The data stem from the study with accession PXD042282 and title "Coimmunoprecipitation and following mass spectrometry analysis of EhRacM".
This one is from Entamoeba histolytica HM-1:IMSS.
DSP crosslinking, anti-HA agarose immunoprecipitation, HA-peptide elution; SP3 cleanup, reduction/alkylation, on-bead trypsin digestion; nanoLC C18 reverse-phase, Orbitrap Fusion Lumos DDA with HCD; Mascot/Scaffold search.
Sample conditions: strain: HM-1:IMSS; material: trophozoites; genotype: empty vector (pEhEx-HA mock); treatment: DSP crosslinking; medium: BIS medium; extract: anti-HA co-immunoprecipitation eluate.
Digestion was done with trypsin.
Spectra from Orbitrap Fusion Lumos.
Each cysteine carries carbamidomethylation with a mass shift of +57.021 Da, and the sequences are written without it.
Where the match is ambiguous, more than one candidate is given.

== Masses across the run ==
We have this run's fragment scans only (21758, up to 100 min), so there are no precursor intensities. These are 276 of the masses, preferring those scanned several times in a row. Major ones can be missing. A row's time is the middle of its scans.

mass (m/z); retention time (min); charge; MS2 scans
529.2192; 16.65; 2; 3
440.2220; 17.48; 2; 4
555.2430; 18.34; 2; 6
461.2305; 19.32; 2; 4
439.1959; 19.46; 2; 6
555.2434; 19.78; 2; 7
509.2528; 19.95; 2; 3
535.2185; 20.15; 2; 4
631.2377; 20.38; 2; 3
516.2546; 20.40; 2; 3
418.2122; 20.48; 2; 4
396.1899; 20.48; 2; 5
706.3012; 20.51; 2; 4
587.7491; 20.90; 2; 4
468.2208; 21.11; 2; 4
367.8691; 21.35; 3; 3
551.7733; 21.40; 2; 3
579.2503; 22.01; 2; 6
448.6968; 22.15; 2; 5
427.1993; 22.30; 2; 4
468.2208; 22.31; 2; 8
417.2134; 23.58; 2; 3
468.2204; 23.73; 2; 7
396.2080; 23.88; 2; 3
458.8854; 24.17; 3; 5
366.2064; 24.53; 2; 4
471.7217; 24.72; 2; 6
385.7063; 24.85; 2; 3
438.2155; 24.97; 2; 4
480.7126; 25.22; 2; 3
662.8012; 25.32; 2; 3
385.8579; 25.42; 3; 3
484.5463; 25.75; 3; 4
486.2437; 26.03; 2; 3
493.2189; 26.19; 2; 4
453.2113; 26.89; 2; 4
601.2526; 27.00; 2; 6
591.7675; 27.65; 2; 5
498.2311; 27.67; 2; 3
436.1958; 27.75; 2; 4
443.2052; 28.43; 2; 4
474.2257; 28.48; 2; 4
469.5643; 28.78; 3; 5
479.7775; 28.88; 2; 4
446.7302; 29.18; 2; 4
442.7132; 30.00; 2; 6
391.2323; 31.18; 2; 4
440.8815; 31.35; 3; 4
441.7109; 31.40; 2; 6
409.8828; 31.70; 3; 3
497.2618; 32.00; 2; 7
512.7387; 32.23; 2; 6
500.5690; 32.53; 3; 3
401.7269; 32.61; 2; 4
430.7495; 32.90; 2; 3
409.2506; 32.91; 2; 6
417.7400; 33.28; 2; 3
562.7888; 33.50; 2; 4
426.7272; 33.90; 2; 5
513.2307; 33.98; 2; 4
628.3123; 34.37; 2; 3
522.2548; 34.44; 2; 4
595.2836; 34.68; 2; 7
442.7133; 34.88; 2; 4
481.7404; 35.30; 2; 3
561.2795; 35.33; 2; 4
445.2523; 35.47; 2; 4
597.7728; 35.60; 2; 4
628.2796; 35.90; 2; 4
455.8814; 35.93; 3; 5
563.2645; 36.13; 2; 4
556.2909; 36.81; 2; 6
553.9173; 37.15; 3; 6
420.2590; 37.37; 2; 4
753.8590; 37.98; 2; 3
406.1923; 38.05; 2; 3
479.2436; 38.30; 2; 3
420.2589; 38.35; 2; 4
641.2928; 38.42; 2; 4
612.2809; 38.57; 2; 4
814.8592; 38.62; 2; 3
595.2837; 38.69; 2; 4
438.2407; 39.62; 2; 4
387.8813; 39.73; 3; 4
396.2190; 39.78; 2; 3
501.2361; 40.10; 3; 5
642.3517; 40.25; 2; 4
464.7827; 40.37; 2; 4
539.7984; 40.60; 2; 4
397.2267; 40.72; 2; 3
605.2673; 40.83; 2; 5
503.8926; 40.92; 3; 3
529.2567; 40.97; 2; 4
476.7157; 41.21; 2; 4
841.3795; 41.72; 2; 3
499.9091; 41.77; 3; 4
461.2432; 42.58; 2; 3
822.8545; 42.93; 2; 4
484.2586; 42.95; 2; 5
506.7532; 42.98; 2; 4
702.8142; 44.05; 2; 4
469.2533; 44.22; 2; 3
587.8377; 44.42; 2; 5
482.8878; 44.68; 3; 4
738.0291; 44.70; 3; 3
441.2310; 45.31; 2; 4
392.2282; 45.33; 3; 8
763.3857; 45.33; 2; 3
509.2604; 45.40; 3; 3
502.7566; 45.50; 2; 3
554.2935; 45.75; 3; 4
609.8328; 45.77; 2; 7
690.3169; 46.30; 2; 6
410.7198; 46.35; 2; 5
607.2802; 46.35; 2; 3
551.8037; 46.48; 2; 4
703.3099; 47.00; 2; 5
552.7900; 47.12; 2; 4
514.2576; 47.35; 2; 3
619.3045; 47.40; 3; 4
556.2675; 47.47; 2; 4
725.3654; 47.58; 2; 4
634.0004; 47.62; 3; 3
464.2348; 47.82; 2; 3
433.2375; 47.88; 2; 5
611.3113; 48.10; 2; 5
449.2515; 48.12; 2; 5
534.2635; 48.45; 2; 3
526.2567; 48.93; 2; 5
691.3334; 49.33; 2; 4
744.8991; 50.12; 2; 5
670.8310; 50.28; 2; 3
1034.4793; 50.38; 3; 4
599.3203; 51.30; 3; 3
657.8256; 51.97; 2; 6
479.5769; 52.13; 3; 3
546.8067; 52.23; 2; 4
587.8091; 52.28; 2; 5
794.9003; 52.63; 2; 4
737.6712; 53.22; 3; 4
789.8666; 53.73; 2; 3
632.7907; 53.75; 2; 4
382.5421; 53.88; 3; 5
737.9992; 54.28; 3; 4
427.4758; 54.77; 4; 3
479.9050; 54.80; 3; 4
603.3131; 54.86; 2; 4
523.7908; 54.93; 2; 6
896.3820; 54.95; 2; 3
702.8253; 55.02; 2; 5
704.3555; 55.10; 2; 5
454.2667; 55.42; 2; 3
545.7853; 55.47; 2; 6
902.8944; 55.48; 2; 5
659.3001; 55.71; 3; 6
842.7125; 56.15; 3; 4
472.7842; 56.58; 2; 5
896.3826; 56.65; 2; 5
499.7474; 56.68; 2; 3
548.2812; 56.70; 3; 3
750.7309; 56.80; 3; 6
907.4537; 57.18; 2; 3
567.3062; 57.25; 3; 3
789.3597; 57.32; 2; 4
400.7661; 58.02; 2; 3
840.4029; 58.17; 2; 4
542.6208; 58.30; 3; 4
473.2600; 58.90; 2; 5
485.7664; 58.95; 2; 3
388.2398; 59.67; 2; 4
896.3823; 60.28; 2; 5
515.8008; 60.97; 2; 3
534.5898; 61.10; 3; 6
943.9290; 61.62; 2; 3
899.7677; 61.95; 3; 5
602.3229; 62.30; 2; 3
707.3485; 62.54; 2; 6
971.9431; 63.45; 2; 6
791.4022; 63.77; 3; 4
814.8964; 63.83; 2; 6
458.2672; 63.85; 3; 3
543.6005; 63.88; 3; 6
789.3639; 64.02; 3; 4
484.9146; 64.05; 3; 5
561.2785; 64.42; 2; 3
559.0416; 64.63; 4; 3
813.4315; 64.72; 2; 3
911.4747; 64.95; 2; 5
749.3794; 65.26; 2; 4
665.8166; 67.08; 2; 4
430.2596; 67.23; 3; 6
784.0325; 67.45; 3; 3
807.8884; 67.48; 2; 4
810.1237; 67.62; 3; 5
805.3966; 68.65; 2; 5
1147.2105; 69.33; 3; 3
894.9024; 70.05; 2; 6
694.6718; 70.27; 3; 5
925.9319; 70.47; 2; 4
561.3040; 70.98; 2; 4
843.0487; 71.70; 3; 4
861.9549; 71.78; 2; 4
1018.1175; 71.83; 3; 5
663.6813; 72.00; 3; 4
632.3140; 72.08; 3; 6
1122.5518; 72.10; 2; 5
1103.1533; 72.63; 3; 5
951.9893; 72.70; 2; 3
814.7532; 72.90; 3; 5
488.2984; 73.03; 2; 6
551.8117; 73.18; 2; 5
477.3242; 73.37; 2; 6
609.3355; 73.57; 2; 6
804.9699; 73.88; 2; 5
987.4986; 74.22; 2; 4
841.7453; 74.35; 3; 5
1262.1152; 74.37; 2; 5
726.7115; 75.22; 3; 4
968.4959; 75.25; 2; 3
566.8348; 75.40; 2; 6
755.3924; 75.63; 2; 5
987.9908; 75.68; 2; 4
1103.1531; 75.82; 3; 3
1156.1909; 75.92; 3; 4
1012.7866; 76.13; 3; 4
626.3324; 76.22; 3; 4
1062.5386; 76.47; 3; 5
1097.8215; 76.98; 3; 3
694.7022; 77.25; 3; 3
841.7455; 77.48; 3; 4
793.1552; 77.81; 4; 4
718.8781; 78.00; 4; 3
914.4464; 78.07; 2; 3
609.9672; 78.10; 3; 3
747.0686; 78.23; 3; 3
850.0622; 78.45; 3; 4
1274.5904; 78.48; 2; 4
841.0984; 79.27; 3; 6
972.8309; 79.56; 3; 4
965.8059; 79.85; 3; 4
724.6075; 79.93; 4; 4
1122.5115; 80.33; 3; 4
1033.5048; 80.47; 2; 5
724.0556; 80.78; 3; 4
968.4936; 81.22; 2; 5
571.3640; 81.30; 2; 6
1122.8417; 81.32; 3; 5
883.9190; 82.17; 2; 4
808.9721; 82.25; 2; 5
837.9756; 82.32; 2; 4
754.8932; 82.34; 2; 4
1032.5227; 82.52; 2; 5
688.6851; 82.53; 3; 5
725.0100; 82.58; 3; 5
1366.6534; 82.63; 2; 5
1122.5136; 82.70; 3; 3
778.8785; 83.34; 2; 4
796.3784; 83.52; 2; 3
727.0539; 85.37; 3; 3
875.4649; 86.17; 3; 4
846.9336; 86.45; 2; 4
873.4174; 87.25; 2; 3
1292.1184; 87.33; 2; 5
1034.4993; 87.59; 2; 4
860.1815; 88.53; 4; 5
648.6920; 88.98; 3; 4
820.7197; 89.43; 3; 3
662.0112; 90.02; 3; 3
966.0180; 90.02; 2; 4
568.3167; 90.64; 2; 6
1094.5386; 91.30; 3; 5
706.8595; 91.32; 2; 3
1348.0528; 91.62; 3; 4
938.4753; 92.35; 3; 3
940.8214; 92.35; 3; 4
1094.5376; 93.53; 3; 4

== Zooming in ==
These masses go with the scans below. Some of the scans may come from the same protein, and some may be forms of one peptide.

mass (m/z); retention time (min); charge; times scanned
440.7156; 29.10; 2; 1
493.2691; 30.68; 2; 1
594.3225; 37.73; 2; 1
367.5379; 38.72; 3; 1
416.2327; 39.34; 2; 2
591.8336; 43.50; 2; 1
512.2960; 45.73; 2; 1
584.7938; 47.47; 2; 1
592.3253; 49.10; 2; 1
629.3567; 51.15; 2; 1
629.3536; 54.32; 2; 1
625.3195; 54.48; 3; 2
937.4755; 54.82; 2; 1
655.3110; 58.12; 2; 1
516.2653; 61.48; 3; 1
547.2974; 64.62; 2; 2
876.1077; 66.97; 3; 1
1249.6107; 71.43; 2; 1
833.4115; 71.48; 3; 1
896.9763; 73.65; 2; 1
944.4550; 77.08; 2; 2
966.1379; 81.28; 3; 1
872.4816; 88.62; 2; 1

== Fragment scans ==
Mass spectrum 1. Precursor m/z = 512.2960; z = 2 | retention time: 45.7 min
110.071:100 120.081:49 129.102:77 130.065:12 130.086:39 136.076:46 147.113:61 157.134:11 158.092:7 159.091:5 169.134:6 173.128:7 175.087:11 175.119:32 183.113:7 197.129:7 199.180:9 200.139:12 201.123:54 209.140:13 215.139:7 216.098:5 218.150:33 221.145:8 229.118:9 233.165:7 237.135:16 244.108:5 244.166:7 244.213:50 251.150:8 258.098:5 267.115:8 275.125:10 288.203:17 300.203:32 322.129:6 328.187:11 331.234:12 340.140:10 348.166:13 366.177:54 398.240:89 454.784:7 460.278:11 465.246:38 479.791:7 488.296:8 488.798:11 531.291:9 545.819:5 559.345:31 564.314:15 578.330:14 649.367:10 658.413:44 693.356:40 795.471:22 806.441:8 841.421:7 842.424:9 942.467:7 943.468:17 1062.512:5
Proposed peptides:
  DIHVVEIAK, 0.99
Assignments: 110.071: immonium H | 129.102: y1-18 | 130.086: y1-17 | 147.113: y1 | 200.139: y2-18 | 201.123: a2 | 209.140: HV-28 internal | 218.150: y2 | 229.118: b2 | 237.135: HV internal | 251.150: IH internal | 328.187: VVE internal | 331.234: y3 | 348.166: b3-18 | 366.177: b3 | 398.240: y7(2+) | 454.784: y8(2+) | 460.278: y4 | 465.246: b4 | 559.345: y5 | 564.314: b5 | 658.413: y6 | 693.356: b6 | 795.471: y7 | 806.441: b7

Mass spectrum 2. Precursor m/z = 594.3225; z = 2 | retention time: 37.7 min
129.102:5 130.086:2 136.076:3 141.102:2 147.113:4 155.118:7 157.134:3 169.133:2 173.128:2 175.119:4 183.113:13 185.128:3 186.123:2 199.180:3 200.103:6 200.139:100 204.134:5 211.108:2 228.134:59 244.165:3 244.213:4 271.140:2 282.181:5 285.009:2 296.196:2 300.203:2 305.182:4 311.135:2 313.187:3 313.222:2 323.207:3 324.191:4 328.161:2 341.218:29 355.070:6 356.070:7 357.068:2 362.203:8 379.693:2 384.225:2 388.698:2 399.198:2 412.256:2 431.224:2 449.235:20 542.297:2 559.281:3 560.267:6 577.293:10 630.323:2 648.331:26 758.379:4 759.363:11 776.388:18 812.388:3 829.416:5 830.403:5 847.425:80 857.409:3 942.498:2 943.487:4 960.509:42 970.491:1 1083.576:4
Proposed peptides:
  NLIAQAQSGTGK, 0.99
Assignments: 129.102: y1-18 | 130.086: y1-17 | 147.113: y1 | 157.134: IA-28 internal | 185.128: IA internal | 186.123: y2-18 | 200.103: AQ internal | 200.139: a2 | 204.134: y2 | 211.108: b2-17 | 228.134: b2 | 271.140: AQA internal | 305.182: y3 | 313.187: IAQ internal | 313.222: a3 | 323.207: b3-18 | 324.191: b3-17 | 328.161: QAQ internal | 341.218: b3 | 362.203: y4 | 379.693: y8-18(2+) | 384.225: IAQA internal | 388.698: y8(2+) | 399.198: AQAQ internal | 412.256: b4 | 431.224: y5-18 | 449.235: y5 | 559.281: y6-18 | 560.267: y6-17 | 577.293: y6 | 630.323: y7-18 | 648.331: y7 | 758.379: y8-18 | 759.363: y8-17 | 776.388: y8 | 829.416: y9-18 | 830.403: y9-17 | 847.425: y9 | 942.498: y10-18 | 943.487: y10-17 | 960.509: y10

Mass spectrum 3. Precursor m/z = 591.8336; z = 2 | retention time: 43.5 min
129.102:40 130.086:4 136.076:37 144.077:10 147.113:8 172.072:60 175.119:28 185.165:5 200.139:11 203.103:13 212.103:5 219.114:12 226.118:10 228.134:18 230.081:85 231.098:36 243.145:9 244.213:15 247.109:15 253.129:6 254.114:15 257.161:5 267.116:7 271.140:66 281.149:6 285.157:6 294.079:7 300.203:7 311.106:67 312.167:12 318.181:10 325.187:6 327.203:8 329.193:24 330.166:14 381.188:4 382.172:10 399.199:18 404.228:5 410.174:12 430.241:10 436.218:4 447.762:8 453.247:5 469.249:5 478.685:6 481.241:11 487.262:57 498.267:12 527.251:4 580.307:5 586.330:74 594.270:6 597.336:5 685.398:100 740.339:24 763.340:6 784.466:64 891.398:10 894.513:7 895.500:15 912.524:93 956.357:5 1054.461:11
Proposed peptides:
  NGVQVVVGTPGR, 0.99
Assignments: 144.077: a2 | 172.072: b2 | 175.119: y1 | 200.139: VQ-28 internal | 228.134: VQ internal | 243.145: a3 | 253.129: b3-18 | 254.114: b3-17 | 271.140: b3 | 285.157: y6-17(2+) | 312.167: y3-17 | 327.203: VQV internal | 329.193: y3 | 381.188: b4-18 | 382.172: b4-17 | 399.199: b4 | 430.241: y4 | 447.762: y9-18(2+) | 469.249: y5-18 | 481.241: b5-17 | 487.262: y5 | 498.267: b5 | 580.307: b6-17 | 586.330: y6 | 597.336: b6 | 685.398: y7 | 784.466: y8 | 894.513: y9-18 | 895.500: y9-17 | 912.524: y9

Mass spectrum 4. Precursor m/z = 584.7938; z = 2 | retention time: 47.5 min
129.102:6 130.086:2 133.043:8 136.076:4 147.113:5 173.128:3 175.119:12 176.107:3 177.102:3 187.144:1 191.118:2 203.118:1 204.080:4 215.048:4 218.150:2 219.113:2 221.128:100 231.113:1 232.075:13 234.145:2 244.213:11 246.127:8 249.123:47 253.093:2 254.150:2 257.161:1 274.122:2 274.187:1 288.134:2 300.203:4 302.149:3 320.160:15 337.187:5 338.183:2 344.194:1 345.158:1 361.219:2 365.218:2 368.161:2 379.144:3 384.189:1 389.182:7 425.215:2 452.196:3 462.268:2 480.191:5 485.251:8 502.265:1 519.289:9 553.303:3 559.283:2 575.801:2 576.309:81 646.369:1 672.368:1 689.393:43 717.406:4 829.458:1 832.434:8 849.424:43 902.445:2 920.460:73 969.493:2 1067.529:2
Proposed peptides:
  TFACIGGTSVR, 0.99
Assignments: 133.043: immonium C(cam) | 175.119: y1 | 191.118: FA-28 internal | 204.080: AC-28 internal | 219.113: FA internal | 221.128: a2 | 231.113: b2-18 | 232.075: AC internal | 246.127: CI-28 internal | 249.123: b2 | 257.161: y2-17 | 274.122: CI internal | 274.187: y2 | 302.149: b3-18 | 320.160: b3 | 344.194: y3-17 | 345.158: ACI internal | 361.219: y3 | 379.144: FAC internal | 425.215: y8(2+) | 452.196: a4 | 462.268: y4 | 480.191: b4 | 502.265: y5-17 | 519.289: y5 | 559.283: y6-17 | 576.309: y6 | 672.368: y7-17 | 689.393: y7 | 849.424: y8 | 902.445: y9-18 | 920.460: y9 | 1067.529: y10

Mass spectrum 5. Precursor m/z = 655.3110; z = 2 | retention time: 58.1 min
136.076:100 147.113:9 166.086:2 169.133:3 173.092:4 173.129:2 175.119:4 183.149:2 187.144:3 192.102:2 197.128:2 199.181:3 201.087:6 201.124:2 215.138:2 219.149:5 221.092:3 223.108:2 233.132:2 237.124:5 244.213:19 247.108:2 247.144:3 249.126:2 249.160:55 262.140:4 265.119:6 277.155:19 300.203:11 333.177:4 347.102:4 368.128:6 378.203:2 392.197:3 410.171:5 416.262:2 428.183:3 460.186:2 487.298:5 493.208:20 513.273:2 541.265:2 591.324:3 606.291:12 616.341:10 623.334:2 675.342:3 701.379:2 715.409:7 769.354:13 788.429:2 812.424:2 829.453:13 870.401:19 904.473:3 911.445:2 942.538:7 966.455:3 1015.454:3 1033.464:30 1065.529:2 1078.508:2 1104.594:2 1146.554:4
Proposed peptides:
  YLYTYICADK, 0.99
Assignments: 136.076: immonium Y | 147.113: y1 | 237.124: YT-28 internal | 247.108: YT-18 internal | 249.160: a2 | 262.140: y2 | 265.119: YT internal | 277.155: b2 | 333.177: y3 | 347.102: CAD internal | 378.203: LYT internal | 410.171: YTY-18 internal | 428.183: YTY internal | 460.186: ICAD internal | 493.208: y4 | 513.273: a4 | 541.265: b4 | 606.291: y5 | 769.354: y6 | 870.401: y7 | 1015.454: y8-18 | 1033.464: y8 | 1146.554: y9

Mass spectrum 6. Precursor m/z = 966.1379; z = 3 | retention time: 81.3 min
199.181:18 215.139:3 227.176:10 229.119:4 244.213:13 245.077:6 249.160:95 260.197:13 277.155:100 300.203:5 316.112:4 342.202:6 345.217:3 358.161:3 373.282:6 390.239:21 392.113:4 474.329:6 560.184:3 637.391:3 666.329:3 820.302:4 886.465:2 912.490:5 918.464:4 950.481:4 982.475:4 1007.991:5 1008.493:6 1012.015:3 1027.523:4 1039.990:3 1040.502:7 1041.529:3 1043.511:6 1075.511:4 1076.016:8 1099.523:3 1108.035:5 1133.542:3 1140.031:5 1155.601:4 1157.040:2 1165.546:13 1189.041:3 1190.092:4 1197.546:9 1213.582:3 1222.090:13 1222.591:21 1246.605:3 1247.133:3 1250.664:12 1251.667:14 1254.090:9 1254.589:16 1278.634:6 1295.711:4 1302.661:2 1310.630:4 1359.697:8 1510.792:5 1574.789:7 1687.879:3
Proposed peptides:
  YLILDEADEM(ox)LSQGFKDQM(ox)YTILK, 0.99
Assignments: 199.181: LI-28 internal | 215.139: TI internal | 227.176: LI internal | 229.119: LD internal | 245.077: DE internal | 249.160: a2 | 260.197: y2 | 277.155: b2 | 316.112: DEA internal | 342.202: ILD internal | 358.161: LDE internal | 373.282: y3 | 390.239: b3 | 392.113: DEM(ox) internal | 474.329: y4 | 637.391: y5 | 912.490: y7 | 950.481: y16-64(2+) | 982.475: y16(2+) | 1007.991: y17-64(2+) | 1008.493: y17-64(2+) isotope | 1027.523: y8 | 1039.990: y17(2+) | 1043.511: y18-64(2+) | 1075.511: y18(2+) | 1076.016: y18(2+) isotope | 1108.035: y19-64(2+) | 1140.031: y19(2+) | 1155.601: y9 | 1165.546: y20-64(2+) | 1189.041: y20-17(2+) | 1197.546: y20(2+) | 1222.090: y21-64(2+) | 1222.591: y21-64(2+) isotope | 1254.090: y21(2+) | 1254.589: y21(2+) isotope | 1278.634: y22-64(2+) | 1310.630: y22(2+) | 1359.697: y11 | 1510.792: y13-64 | 1574.789: y13 | 1687.879: y14

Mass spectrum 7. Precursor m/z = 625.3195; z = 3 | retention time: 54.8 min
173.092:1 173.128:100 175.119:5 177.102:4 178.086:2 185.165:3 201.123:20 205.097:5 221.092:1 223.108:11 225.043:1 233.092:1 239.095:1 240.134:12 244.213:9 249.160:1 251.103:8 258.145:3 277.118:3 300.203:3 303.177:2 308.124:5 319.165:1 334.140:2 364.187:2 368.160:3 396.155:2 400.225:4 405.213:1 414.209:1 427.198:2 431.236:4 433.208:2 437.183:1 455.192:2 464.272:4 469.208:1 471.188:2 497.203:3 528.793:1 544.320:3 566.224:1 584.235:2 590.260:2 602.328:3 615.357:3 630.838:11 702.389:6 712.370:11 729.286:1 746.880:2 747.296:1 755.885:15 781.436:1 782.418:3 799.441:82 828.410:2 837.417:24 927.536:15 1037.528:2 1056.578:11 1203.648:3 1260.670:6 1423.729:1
Proposed peptides:
  SIYSYGFEKPSAIQQR, 0.99
Assignments: 173.128: a2 | 175.119: y1 | 177.102: GF-28 internal | 201.123: b2 | 205.097: GF internal | 221.092: YG internal | 223.108: YS-28 internal | 233.092: YS-18 internal | 240.134: EK-18 internal | 251.103: YS internal | 258.145: EK internal | 277.118: FE internal | 303.177: y2 | 308.124: SYG internal | 334.140: GFE internal | 364.187: b3 | 368.160: YGF internal | 400.225: y7(2+) | 405.213: FEK internal | 414.209: y3-17 | 431.236: y3 | 433.208: b4-18 | 455.192: SYGF internal | 464.272: y8(2+) | 471.188: YSYG internal | 497.203: YGFE internal | 528.793: y9(2+) | 544.320: y4 | 602.328: y10(2+) | 615.357: y5 | 630.838: y11(2+) | 702.389: y6 | 712.370: y12(2+) | 746.880: y13-18(2+) | 755.885: y13(2+) | 781.436: y7-18 | 782.418: y7-17 | 799.441: y7 | 828.410: y14-18(2+) | 837.417: y14(2+) | 927.536: y8 | 1056.578: y9 | 1203.648: y10 | 1260.670: y11 | 1423.729: y12

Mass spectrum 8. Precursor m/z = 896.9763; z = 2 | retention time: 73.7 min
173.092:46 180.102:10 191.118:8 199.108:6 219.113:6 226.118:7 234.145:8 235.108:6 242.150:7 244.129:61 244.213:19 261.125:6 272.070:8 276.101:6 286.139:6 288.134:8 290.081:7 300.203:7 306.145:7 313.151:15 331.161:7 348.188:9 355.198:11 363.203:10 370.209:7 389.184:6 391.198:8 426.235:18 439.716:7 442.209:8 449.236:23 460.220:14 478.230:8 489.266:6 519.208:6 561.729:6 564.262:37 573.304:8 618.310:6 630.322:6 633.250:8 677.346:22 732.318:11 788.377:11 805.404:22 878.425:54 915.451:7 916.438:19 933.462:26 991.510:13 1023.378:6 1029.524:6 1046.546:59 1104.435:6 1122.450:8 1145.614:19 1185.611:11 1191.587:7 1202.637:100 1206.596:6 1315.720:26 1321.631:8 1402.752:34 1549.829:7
Proposed peptides:
  TAAFSIGVLQQIDTNSK, 0.99
Assignments: 173.092: b2 | 191.118: AF-28 internal | 219.113: AF internal | 226.118: b3-18 | 234.145: y2 | 235.108: FS internal | 242.150: LQ internal | 244.129: b3 | 288.134: AFS-18 internal | 306.145: AFS internal | 331.161: y3-17 | 348.188: y3 | 363.203: a4 | 370.209: LQQ internal | 391.198: b4 | 449.236: y4 | 460.220: b5-18 | 478.230: b5 | 564.262: y5 | 630.322: b7-18 | 677.346: y6 | 788.377: y7-17 | 805.404: y7 | 915.451: y8-18 | 916.438: y8-17 | 933.462: y8 | 1029.524: y9-17 | 1046.546: y9 | 1145.614: y10 | 1185.611: y11-17 | 1202.637: y11 | 1315.720: y12 | 1402.752: y13 | 1549.829: y14
Further peaks fit a co-eluting peptide: ECVDNGFSNVMIDGSALPYEENVK, charge 3, m/z 896.40; its peaks: 290.081: b2 | 489.266: y4 | 618.310: y5 | 878.425: y7 | 991.510: y8 | 1023.378: b9 | 1122.450: b10 | 1206.596: y11 | 1321.631: y12

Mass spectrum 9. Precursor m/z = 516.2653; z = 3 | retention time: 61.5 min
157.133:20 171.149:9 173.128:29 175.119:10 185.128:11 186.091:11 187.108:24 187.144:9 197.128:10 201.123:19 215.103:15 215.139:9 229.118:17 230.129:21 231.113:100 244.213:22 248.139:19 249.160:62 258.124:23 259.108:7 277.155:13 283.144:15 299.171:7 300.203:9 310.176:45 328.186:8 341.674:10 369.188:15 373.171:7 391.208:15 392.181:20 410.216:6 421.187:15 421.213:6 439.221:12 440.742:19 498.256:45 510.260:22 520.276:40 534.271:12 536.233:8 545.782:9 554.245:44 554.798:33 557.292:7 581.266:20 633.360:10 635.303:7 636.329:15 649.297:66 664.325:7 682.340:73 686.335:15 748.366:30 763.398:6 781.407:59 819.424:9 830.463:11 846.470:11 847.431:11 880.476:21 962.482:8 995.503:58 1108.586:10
Proposed peptides:
  QFYIDVVKDEYK, 0.99
Assignments: 187.108: DV-28 internal | 201.123: ID-28 internal | 215.103: DV internal | 229.118: ID internal | 248.139: a2 | 249.160: YI-28 internal | 258.124: b2-18 | 259.108: b2-17 | 277.155: YI internal | 310.176: y2 | 328.186: IDV internal | 341.674: y5(2+) | 373.171: KDE internal | 391.208: y6(2+) | 392.181: YID internal | 421.187: b3-18 | 439.221: y3 | 440.742: y7(2+) | 498.256: y8(2+) | 510.260: precursor-18(3+) | 534.271: b4-18 | 536.233: y4-18 | 545.782: b9-18(2+) | 554.245: y4 | 636.329: y10(2+) | 649.297: b5-18 | 664.325: y5-18 | 682.340: y5 | 748.366: b6-18 | 763.398: y6-18 | 781.407: y6 | 847.431: b7-18 | 880.476: y7 | 995.503: y8
Further peaks fit a co-eluting peptide: LANVIPFEK, charge 2, m/z 515.80; its peaks: 185.128: b2 | 299.171: b3 | 520.276: y4 | 633.360: y5 | 846.470: y7

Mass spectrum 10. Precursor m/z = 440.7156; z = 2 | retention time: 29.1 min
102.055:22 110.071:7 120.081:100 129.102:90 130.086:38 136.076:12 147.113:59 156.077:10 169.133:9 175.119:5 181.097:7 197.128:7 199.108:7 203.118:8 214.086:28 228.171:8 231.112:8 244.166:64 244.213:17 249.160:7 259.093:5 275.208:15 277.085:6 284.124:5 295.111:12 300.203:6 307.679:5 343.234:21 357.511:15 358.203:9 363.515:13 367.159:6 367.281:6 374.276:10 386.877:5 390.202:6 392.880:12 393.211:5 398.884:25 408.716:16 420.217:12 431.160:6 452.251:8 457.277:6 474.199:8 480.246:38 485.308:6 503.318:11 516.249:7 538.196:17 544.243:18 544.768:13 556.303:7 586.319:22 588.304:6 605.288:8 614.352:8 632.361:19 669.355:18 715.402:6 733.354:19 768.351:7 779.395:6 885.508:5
Proposed peptides:
  FM(ox)ENPVK, 0.99
Assignments: 102.055: immonium E | 120.081: immonium F | 129.102: y1-18 | 130.086: y1-17 | 147.113: y1 | 228.171: y2-18 | 231.112: b2-64 | 295.111: b2 | 343.234: y3 | 408.716: precursor-64(2+) | 457.277: y4 | 474.199: b4-64 | 538.196: b4 | 586.319: y5 | 669.355: y6-64 | 733.354: y6
Further peaks fit a co-eluting peptide: M(ox)PEGLM(ox)EEVKK, charge 3, m/z 441.55; its peaks: 275.208: y2 | 374.276: y3 | 431.160: b4 | 503.318: y4 | 544.243: b5 | 632.361: y5 | 779.395: y6

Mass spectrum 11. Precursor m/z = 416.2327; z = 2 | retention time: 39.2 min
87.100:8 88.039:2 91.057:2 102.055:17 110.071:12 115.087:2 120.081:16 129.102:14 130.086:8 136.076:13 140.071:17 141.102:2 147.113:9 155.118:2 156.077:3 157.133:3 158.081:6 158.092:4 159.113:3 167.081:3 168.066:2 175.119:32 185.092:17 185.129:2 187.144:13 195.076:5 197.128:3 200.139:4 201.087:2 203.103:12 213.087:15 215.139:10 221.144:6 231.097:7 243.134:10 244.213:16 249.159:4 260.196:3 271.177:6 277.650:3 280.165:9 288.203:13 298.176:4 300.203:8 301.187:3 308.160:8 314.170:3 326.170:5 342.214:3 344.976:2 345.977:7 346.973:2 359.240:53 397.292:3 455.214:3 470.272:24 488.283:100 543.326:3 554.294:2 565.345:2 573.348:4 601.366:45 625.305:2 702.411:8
Proposed peptides:
  ETIEALR, 0.99
Assignments: 102.055: a1 | 157.133: AL-28 internal | 158.092: y1-17 | 175.119: y1 | 185.129: AL internal | 187.144: TI-28 internal | 197.128: TI-18 internal | 201.087: EA internal | 203.103: a2 | 213.087: b2-18 | 215.139: TI internal | 231.097: b2 | 243.134: IE internal | 271.177: y2-17 | 288.203: y2 | 301.187: y5(2+) | 314.170: IEA internal | 326.170: b3-18 | 342.214: y3-17 | 359.240: y3 | 455.214: b4-18 | 470.272: y4-18 | 488.283: y4 | 601.366: y5 | 702.411: y6

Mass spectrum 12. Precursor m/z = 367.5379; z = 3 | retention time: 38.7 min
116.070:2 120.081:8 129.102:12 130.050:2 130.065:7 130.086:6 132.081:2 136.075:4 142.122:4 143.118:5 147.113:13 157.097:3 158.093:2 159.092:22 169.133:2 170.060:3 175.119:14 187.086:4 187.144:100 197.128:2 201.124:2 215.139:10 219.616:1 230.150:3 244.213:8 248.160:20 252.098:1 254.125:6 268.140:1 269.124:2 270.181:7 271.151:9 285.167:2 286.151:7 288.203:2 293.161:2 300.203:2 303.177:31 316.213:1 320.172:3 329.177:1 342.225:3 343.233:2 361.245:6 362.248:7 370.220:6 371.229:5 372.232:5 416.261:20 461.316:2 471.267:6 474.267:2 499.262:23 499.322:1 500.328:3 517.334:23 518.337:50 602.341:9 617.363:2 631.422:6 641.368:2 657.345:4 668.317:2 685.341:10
Proposed peptides:
  NRVEWIQR, 0.99
Assignments: 158.093: y1-17 | 159.092: immonium W | 175.119: y1 | 254.125: b2-17 | 271.151: b2 | 285.167: y2-18 | 286.151: y2-17 | 293.161: y4-17(2+) | 303.177: y2 | 342.225: a3 | 370.220: b3 | 416.261: y3 | 471.267: a4 | 499.262: b4 | 602.341: y4 | 657.345: a5 | 668.317: b5-17 | 685.341: b5

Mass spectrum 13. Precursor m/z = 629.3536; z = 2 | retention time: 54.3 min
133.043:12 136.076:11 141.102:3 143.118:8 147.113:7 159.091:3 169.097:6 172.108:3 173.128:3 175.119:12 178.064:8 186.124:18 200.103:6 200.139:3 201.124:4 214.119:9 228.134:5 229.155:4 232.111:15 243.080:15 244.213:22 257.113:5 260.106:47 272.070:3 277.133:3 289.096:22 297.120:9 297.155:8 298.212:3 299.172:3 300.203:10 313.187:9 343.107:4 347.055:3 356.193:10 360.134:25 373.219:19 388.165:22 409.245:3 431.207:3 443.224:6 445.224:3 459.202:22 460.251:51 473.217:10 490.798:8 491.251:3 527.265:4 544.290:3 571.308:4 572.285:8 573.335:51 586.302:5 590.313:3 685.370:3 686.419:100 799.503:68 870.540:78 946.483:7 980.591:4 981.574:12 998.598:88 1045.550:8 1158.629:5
Proposed peptides:
  VCQAILLSPTR, 0.99
Assignments: 133.043: immonium C(cam) | 172.108: QA-28 internal | 173.128: LS-28 internal | 175.119: y1 | 200.103: QA internal | 201.124: LS internal | 232.111: a2 | 260.106: b2 | 289.096: CQ internal | 298.212: AIL internal | 313.187: QAI internal | 356.193: y3-17 | 360.134: CQA internal | 373.219: y3 | 388.165: b3 | 431.207: a4 | 443.224: y4-17 | 459.202: b4 | 460.251: y4 | 473.217: CQAI internal | 490.798: y9-18(2+) | 544.290: a5 | 571.308: y10-17(2+) | 572.285: b5 | 573.335: y5 | 685.370: b6 | 686.419: y6 | 799.503: y7 | 870.540: y8 | 980.591: y9-18 | 981.574: y9-17 | 998.598: y9 | 1158.629: y10

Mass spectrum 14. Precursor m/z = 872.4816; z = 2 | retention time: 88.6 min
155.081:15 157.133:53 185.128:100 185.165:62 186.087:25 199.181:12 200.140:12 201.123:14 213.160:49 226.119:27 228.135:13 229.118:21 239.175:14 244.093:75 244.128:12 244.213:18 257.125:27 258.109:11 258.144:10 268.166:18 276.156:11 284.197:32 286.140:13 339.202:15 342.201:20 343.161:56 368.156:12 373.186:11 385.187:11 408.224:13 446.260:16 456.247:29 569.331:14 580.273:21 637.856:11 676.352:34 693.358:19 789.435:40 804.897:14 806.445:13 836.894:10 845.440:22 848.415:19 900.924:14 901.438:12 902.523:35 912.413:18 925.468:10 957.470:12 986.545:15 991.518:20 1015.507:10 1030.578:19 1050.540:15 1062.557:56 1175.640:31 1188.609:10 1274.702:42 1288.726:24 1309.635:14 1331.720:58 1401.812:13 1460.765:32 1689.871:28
Proposed peptides:
  ALVEGPFQLLTEAVEK, 0.99
Assignments: 157.133: a2 | 185.128: b2 | 258.144: y2-18 | 276.156: y2 | 284.197: b3 | 286.140: VEG internal | 342.201: LVE internal | 373.186: PFQ internal | 446.260: y4 | 637.856: y11(2+) | 676.352: y6 | 789.435: y7 | 902.523: y8 | 1030.578: y9 | 1274.702: y11 | 1331.720: y12 | 1460.765: y13

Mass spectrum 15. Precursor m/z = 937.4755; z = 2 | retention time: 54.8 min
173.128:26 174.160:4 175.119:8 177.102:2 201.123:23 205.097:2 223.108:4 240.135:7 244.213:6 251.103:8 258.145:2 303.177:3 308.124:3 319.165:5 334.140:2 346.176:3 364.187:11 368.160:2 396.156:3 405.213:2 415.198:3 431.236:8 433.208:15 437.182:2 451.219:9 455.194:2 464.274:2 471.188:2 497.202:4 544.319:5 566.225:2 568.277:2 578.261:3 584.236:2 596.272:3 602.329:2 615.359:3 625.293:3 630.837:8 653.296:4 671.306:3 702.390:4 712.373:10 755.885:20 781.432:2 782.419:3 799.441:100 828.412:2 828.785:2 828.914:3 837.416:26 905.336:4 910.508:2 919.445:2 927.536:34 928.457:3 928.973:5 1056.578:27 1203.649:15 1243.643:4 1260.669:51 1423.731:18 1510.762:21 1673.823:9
The same neutral mass as scan 7, at another charge and at about the same time. The peaks in common include that scan's y10, y10(2+), y11, y11(2+), y12, y12(2+), y13(2+) and y14(2+).
Proposed peptides:
  SIYSYGFEKPSAIQQR, 0.99
Assignments: 173.128: a2 | 175.119: y1 | 177.102: GF-28 internal | 201.123: b2 | 205.097: GF internal | 223.108: YS-28 internal | 240.135: EK-18 internal | 251.103: YS internal | 258.145: EK internal | 303.177: y2 | 308.124: SYG internal | 334.140: GFE internal | 346.176: b3-18 | 364.187: b3 | 368.160: YGF internal | 405.213: FEK internal | 431.236: y3 | 433.208: b4-18 | 451.219: b4 | 455.194: SYGF internal | 464.274: y8(2+) | 471.188: YSYG internal | 497.202: YGFE internal | 544.319: y4 | 596.272: b5-18 | 602.329: y10(2+) | 615.359: y5 | 630.837: y11(2+) | 653.296: b6-18 | 671.306: b6 | 702.390: y6 | 712.373: y12(2+) | 755.885: y13(2+) | 781.432: y7-18 | 782.419: y7-17 | 799.441: y7 | 828.412: y14-18(2+) | 828.914: y14-18(2+) isotope | 837.416: y14(2+) | 910.508: y8-17 | 927.536: y8 | 1056.578: y9 | 1203.649: y10 | 1243.643: y11-17 | 1260.669: y11 | 1423.731: y12 | 1510.762: y13 | 1673.823: y14

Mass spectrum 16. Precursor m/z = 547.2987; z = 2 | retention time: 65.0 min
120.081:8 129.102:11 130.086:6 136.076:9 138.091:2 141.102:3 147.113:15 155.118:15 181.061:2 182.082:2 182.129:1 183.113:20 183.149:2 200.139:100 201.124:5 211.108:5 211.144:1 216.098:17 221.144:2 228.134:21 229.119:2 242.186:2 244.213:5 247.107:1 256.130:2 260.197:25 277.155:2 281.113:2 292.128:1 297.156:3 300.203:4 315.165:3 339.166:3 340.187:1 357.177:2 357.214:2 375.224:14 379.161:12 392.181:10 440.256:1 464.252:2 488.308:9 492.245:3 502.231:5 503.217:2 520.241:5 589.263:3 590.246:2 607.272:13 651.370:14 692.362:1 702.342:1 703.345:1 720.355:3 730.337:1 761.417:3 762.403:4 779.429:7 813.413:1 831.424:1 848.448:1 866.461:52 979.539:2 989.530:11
Proposed peptides:
  NLSQYLDIK, 0.99
Assignments: 129.102: y1-18 | 130.086: y1-17 | 136.076: immonium Y | 147.113: y1 | 183.113: LS-18 internal | 200.139: a2 | 201.124: LS internal | 211.108: b2-17 | 216.098: SQ internal | 228.134: b2 | 229.119: LD internal | 242.186: y2-18 | 260.197: y2 | 277.155: YL internal | 292.128: QY internal | 297.156: b3-18 | 315.165: b3 | 357.214: y3-18 | 375.224: y3 | 379.161: SQY internal | 392.181: YLD internal | 488.308: y4 | 492.245: LSQY internal | 520.241: QYLD internal | 589.263: b5-17 | 651.370: y5 | 702.342: b6-17 | 761.417: y6-18 | 762.403: y6-17 | 779.429: y6 | 848.448: y7-18 | 866.461: y7 | 979.539: y8

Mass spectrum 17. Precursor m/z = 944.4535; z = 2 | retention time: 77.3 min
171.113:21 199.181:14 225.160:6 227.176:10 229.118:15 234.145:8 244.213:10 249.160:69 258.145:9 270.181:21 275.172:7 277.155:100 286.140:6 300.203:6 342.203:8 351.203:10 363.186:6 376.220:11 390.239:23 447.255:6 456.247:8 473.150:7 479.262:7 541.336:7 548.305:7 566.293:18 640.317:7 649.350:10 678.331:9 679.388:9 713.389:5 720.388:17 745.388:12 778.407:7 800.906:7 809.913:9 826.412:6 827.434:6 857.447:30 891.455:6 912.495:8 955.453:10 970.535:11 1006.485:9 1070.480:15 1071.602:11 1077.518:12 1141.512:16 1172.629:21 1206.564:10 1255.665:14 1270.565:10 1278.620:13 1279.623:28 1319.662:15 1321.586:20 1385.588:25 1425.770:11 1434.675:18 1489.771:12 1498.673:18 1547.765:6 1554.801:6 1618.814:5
Relative to scan 6, the neutral mass is about 1008.50 Da lighter. Shared peaks include scan 6's b2 and b3. Shifted by that mass: scan 6's y11 to 351.203 (y3 here), y13 to 566.293 (y5 here).
Proposed peptides:
  YLILDEADEM(ox)LSQGFK, 0.99
Assignments: 249.160: a2 | 277.155: b2 | 342.203: ILD internal | 351.203: y3 | 390.239: b3 | 479.262: y4 | 566.293: y5 | 826.412: y7 | 891.455: y8-64 | 955.453: y8 | 1006.485: y9-64 | 1070.480: y9 | 1077.518: y10-64 | 1141.512: y10 | 1206.564: y11-64 | 1270.565: y11 | 1321.586: y12-64 | 1385.588: y12 | 1434.675: y13-64 | 1498.673: y13 | 1547.765: y14-64

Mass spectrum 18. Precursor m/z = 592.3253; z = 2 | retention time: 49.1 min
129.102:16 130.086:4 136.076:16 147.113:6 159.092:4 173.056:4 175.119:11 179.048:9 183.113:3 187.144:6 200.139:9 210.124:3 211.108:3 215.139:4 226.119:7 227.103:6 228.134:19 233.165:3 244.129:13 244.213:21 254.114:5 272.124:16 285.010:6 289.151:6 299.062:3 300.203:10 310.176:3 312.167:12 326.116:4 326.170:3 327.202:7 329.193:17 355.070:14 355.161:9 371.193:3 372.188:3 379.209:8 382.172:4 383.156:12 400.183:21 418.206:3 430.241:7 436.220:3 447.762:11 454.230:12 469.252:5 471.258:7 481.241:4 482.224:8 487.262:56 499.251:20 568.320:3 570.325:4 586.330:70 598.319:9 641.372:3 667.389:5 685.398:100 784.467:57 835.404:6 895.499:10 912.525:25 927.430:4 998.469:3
Compared with scan 3, the neutral mass is about 0.98 Da heavier. The peaks in common include that scan's y1, y3, y4, y5, y6, y7, y8 and y9. Shifted by that mass: scan 3's b2 to 173.056, b3 to 272.124, b4 to 400.183, b5 to 499.251, b6 to 598.319.
Proposed peptides:
  N(deam)GVQVVVGTPGR, 0.98
Assignments: 173.056: b2 | 175.119: y1 | 200.139: VQ-28 internal | 228.134: VQ internal | 244.129: a3 | 254.114: b3-18 | 272.124: b3 | 312.167: y3-17 | 327.202: VQV internal | 329.193: y3 | 372.188: a4 | 382.172: b4-18 | 383.156: b4-17 | 400.183: b4 | 430.241: y4 | 447.762: y9-18(2+) | 469.252: y5-18 | 471.258: a5 | 481.241: b5-18 | 482.224: b5-17 | 487.262: y5 | 499.251: b5 | 568.320: y6-18 | 570.325: a6 | 586.330: y6 | 598.319: b6 | 667.389: y7-18 | 685.398: y7 | 784.467: y8 | 895.499: y9-17 | 912.525: y9

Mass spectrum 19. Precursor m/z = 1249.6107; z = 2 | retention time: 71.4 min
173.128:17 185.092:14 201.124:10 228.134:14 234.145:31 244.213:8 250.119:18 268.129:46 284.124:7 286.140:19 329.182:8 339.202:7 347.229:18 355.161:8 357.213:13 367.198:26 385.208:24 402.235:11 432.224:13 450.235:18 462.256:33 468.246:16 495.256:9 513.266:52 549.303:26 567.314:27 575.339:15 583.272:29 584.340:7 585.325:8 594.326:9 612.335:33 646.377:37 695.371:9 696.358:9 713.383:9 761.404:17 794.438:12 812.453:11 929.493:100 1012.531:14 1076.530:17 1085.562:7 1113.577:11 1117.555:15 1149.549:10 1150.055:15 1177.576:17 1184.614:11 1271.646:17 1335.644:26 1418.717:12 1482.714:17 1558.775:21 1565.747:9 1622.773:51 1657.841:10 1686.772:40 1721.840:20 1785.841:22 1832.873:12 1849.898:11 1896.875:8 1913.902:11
Proposed peptides:
  SLPSTVQVGM(ox)FSATM(ox)PADALDISK, 0.99
Assignments: 173.128: a2 | 185.092: PS internal | 201.124: b2 | 228.134: VQ internal | 234.145: y2 | 268.129: PST-18 internal | 284.124: PAD internal | 286.140: PST internal | 329.182: TVQ internal | 347.229: y3 | 355.161: PADA internal | 357.213: a4 | 367.198: b4-18 | 385.208: b4 | 462.256: y4 | 468.246: b5-18 | 513.266: PSTVQ internal | 567.314: b6-18 | 575.339: y5 | 583.272: PADALD internal | 585.325: b6 | 612.335: PSTVQV internal | 646.377: y6 | 695.371: b7-18 | 696.358: b7-17 | 713.383: b7 | 761.404: y7 | 794.438: b8-18 | 812.453: b8 | 929.493: y9 | 1012.531: y10-64 | 1076.530: y10 | 1113.577: y11-64 | 1117.555: y22-64(2+) | 1149.549: y22(2+) | 1150.055: y22(2+) isotope | 1177.576: y11 | 1184.614: y12-64 | 1271.646: y13-64 | 1335.644: y13 | 1418.717: y14-64 | 1482.714: y14 | 1565.747: y15-64 | 1622.773: y16-64 | 1686.772: y16 | 1721.840: y17-64 | 1785.841: y17 | 1849.898: y18-64 | 1896.875: y18-17 | 1913.902: y18

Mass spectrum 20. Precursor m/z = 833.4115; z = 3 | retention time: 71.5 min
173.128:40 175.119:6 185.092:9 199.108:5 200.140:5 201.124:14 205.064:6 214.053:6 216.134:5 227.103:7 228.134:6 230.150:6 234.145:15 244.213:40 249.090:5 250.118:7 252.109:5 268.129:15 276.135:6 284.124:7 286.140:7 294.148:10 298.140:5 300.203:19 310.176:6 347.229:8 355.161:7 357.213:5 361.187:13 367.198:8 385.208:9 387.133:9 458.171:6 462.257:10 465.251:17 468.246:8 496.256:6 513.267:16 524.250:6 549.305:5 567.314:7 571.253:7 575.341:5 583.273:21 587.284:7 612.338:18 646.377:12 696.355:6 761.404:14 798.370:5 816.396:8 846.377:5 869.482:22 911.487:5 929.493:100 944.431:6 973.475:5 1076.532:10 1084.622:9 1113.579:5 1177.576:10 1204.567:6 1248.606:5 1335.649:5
Same neutral mass as scan 19, at another charge and at about the same time. Recurring here: that scan's y4, y5, y6, y7, y9, y10, y11 and y13.
Proposed peptides:
  SLPSTVQVGM(ox)FSATM(ox)PADALDISK, 0.99
Assignments: 173.128: a2 | 185.092: PS internal | 200.140: VQ-28 internal | 201.124: b2 | 205.064: GM(ox) internal | 216.134: y2-18 | 228.134: VQ internal | 234.145: y2 | 249.090: TM(ox) internal | 268.129: PST-18 internal | 284.124: PAD internal | 286.140: PST internal | 347.229: y3 | 355.161: PADA internal | 357.213: a4 | 367.198: b4-18 | 385.208: b4 | 462.257: y4 | 465.251: y9(2+) | 468.246: b5-18 | 513.267: PSTVQ internal | 567.314: b6-18 | 575.341: y5 | 583.273: PADALD internal | 612.338: PSTVQV internal | 646.377: y6 | 696.355: b7-17 | 761.404: y7 | 911.487: y9-18 | 929.493: y9 | 1076.532: y10 | 1113.579: y11-64 | 1177.576: y11 | 1248.606: y12 | 1335.649: y13

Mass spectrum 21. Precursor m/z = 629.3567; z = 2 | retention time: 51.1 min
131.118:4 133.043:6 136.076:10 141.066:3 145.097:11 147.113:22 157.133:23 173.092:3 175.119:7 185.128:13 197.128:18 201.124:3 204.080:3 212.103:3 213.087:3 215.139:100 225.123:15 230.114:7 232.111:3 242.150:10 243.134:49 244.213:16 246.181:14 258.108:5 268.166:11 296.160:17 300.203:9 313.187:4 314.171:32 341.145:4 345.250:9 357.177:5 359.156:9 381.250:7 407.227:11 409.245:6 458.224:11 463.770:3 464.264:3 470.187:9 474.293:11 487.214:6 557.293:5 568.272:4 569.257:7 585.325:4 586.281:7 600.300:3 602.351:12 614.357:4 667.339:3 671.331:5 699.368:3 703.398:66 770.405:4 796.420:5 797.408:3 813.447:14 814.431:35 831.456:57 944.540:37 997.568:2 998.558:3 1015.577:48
Proposed peptides:
  ELALQTQEVVK, 0.99
Assignments: 147.113: y1 | 157.133: LA-28 internal | 185.128: LA internal | 212.103: QT-18 internal | 215.139: a2 | 225.123: b2-18 | 230.114: QT internal | 242.150: LQ internal | 243.134: b2 | 246.181: y2 | 258.108: QE internal | 296.160: b3-18 | 313.187: ALQ internal | 314.171: b3 | 341.145: TQE-18 internal | 345.250: y3 | 357.177: QEV internal | 359.156: TQE internal | 407.227: y7-18(2+) | 409.245: b4-18 | 458.224: TQEV internal | 463.770: y8-18(2+) | 464.264: y8-17(2+) | 474.293: y4 | 487.214: QTQE internal | 585.325: y5-17 | 602.351: y5 | 703.398: y6 | 813.447: y7-18 | 814.431: y7-17 | 831.456: y7 | 944.540: y8 | 997.568: y9-18 | 998.558: y9-17 | 1015.577: y9

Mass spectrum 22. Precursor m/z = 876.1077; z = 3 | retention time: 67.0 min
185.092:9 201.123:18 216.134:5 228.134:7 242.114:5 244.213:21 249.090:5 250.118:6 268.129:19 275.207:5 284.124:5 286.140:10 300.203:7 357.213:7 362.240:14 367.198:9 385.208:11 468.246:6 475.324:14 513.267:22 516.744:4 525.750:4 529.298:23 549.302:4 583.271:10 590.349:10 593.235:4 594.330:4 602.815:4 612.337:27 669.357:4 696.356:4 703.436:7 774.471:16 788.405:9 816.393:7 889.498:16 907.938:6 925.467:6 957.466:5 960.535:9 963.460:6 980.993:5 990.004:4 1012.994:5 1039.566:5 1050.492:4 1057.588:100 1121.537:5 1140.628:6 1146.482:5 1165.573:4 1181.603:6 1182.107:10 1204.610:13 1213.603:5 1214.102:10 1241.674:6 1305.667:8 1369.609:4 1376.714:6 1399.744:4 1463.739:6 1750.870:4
Relative to scan 20, the neutral mass is about 128.09 Da heavier. Recurring here: that scan's b2 and b4. Shifted by that mass: that scan's y2 to 362.240 (y3 here), y3 to 475.324 (y4 here), y4 to 590.349 (y5 here), y5 to 703.436 (y6 here), y6 to 774.471 (y7 here).
Proposed peptides:
  SLPSTVQVGM(ox)FSATM(ox)PADALDISKK, 0.99
Assignments: 185.092: PS internal | 201.123: b2 | 216.134: SK internal | 228.134: VQ internal | 249.090: TM(ox) internal | 268.129: PST-18 internal | 275.207: y2 | 284.124: PAD internal | 286.140: PST internal | 357.213: a4 | 362.240: y3 | 367.198: b4-18 | 385.208: b4 | 468.246: b5-18 | 475.324: y4 | 513.267: PSTVQ internal | 529.298: y10(2+) | 583.271: PADALD internal | 590.349: y5 | 602.815: y11(2+) | 612.337: PSTVQV internal | 696.356: b7-17 | 703.436: y6 | 774.471: y7 | 889.498: y8 | 907.938: y17(2+) | 925.467: y18-64(2+) | 957.466: y18(2+) | 960.535: y9 | 1012.994: y19-17(2+) | 1057.588: y10 | 1140.628: y11-64 | 1181.603: y23-64(2+) | 1182.107: y23-64(2+) isotope | 1213.603: y23(2+) | 1214.102: y23(2+) isotope | 1241.674: y12-64 | 1305.667: y12 | 1376.714: y13 | 1399.744: y14-64 | 1463.739: y14 | 1750.870: y17-64

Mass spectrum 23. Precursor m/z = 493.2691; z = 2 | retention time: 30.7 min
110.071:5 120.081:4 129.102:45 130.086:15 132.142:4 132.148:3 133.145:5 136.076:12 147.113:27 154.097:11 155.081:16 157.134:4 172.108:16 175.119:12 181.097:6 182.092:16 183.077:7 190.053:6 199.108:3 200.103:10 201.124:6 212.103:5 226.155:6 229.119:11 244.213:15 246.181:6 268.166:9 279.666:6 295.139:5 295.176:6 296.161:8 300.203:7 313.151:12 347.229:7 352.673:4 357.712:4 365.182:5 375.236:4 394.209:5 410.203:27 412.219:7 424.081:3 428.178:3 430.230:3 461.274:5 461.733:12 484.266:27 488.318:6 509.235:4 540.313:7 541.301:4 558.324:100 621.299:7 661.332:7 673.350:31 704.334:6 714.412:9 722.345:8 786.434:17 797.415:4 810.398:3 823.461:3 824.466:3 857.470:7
Proposed peptides:
  QAIDPNTVK, 0.99
Assignments: 129.102: y1-18 | 130.086: y1-17 | 147.113: y1 | 172.108: a2 | 182.092: b2-18 | 183.077: b2-17 | 200.103: b2 | 201.124: TV internal | 212.103: PN internal | 229.119: ID internal | 246.181: y2 | 279.666: y5(2+) | 295.139: PNT-18 internal | 295.176: b3-18 | 296.161: b3-17 | 313.151: PNT internal | 347.229: y3 | 410.203: b4-18 | 412.219: PNTV internal | 428.178: DPNT internal | 461.274: y4 | 484.266: precursor-18(2+) | 540.313: y5-18 | 541.301: y5-17 | 558.324: y5 | 621.299: b6-18 | 673.350: y6 | 722.345: b7-18 | 786.434: y7 | 857.470: y8

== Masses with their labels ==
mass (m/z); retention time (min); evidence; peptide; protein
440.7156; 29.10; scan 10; FM(ox)ENPVK; RNA helicase (C4LYI1)
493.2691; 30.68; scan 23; QAIDPNTVK; RNA helicase (C4LYI1)
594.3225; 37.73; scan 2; NLIAQAQSGTGK; RNA helicase (C4LYI1)
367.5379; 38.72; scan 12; NRVEWIQR; RNA helicase (C4LYI1)
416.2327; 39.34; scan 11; ETIEALR; RNA helicase (C4LYI1)
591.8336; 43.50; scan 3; NGVQVVVGTPGR; RNA helicase (C4LYI1)
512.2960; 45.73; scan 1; DIHVVEIAK; 60S ribosomal protein L38, putative (C4M7I6)
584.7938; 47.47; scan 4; TFACIGGTSVR; RNA helicase (C4LYI1)
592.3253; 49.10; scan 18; N(deam)GVQVVVGTPGR; RNA helicase (C4LYI1)
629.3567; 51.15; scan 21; ELALQTQEVVK; RNA helicase (C4LYI1)
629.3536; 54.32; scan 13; VCQAILLSPTR; RNA helicase (C4LYI1)
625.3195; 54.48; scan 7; SIYSYGFEKPSAIQQR; RNA helicase (C4LYI1)
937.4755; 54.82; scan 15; SIYSYGFEKPSAIQQR; RNA helicase (C4LYI1)
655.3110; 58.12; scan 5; YLYTYICADK; 60S ribosomal protein L38, putative (C4M7I6)
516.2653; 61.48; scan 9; QFYIDVVKDEYK; RNA helicase (C4LYI1)
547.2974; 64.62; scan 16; NLSQYLDIK; RNA helicase (C4LYI1)
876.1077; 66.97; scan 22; SLPSTVQVGM(ox)FSATM(ox)PADALDISKK; RNA helicase (C4LYI1)
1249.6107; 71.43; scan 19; SLPSTVQVGM(ox)FSATM(ox)PADALDISK; RNA helicase (C4LYI1)
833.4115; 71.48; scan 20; SLPSTVQVGM(ox)FSATM(ox)PADALDISK; RNA helicase (C4LYI1)
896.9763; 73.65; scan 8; TAAFSIGVLQQIDTNSK; RNA helicase (C4LYI1)
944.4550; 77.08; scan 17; YLILDEADEM(ox)LSQGFK; RNA helicase (C4LYI1)
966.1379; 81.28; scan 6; YLILDEADEM(ox)LSQGFKDQM(ox)YTILK; RNA helicase (C4LYI1)
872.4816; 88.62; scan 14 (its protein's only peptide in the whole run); ALVEGPFQLLTEAVEK; Small nuclear ribonucleoprotein Sm D2 (C4M843) (rests on one peptide)

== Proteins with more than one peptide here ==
- Scans 1 and 5: 2 peptides of 60S ribosomal protein L38, putative (EHI_023840, C4M7I6). These scans cover residues 52-61 and 74-82 of its 88 residues.
- Scans 2, 3, 4, 6, 7, 8, 9, 10, 11, 12, 13, 15, 16, 17, 18, 19, 20, 21, 22 and 23: 17 peptides of RNA helicase (EHI_093900, C4LYI1). These scans cover residues 32-47, 57-146, 154-218, 233-244 and 268-275 of its 391 residues.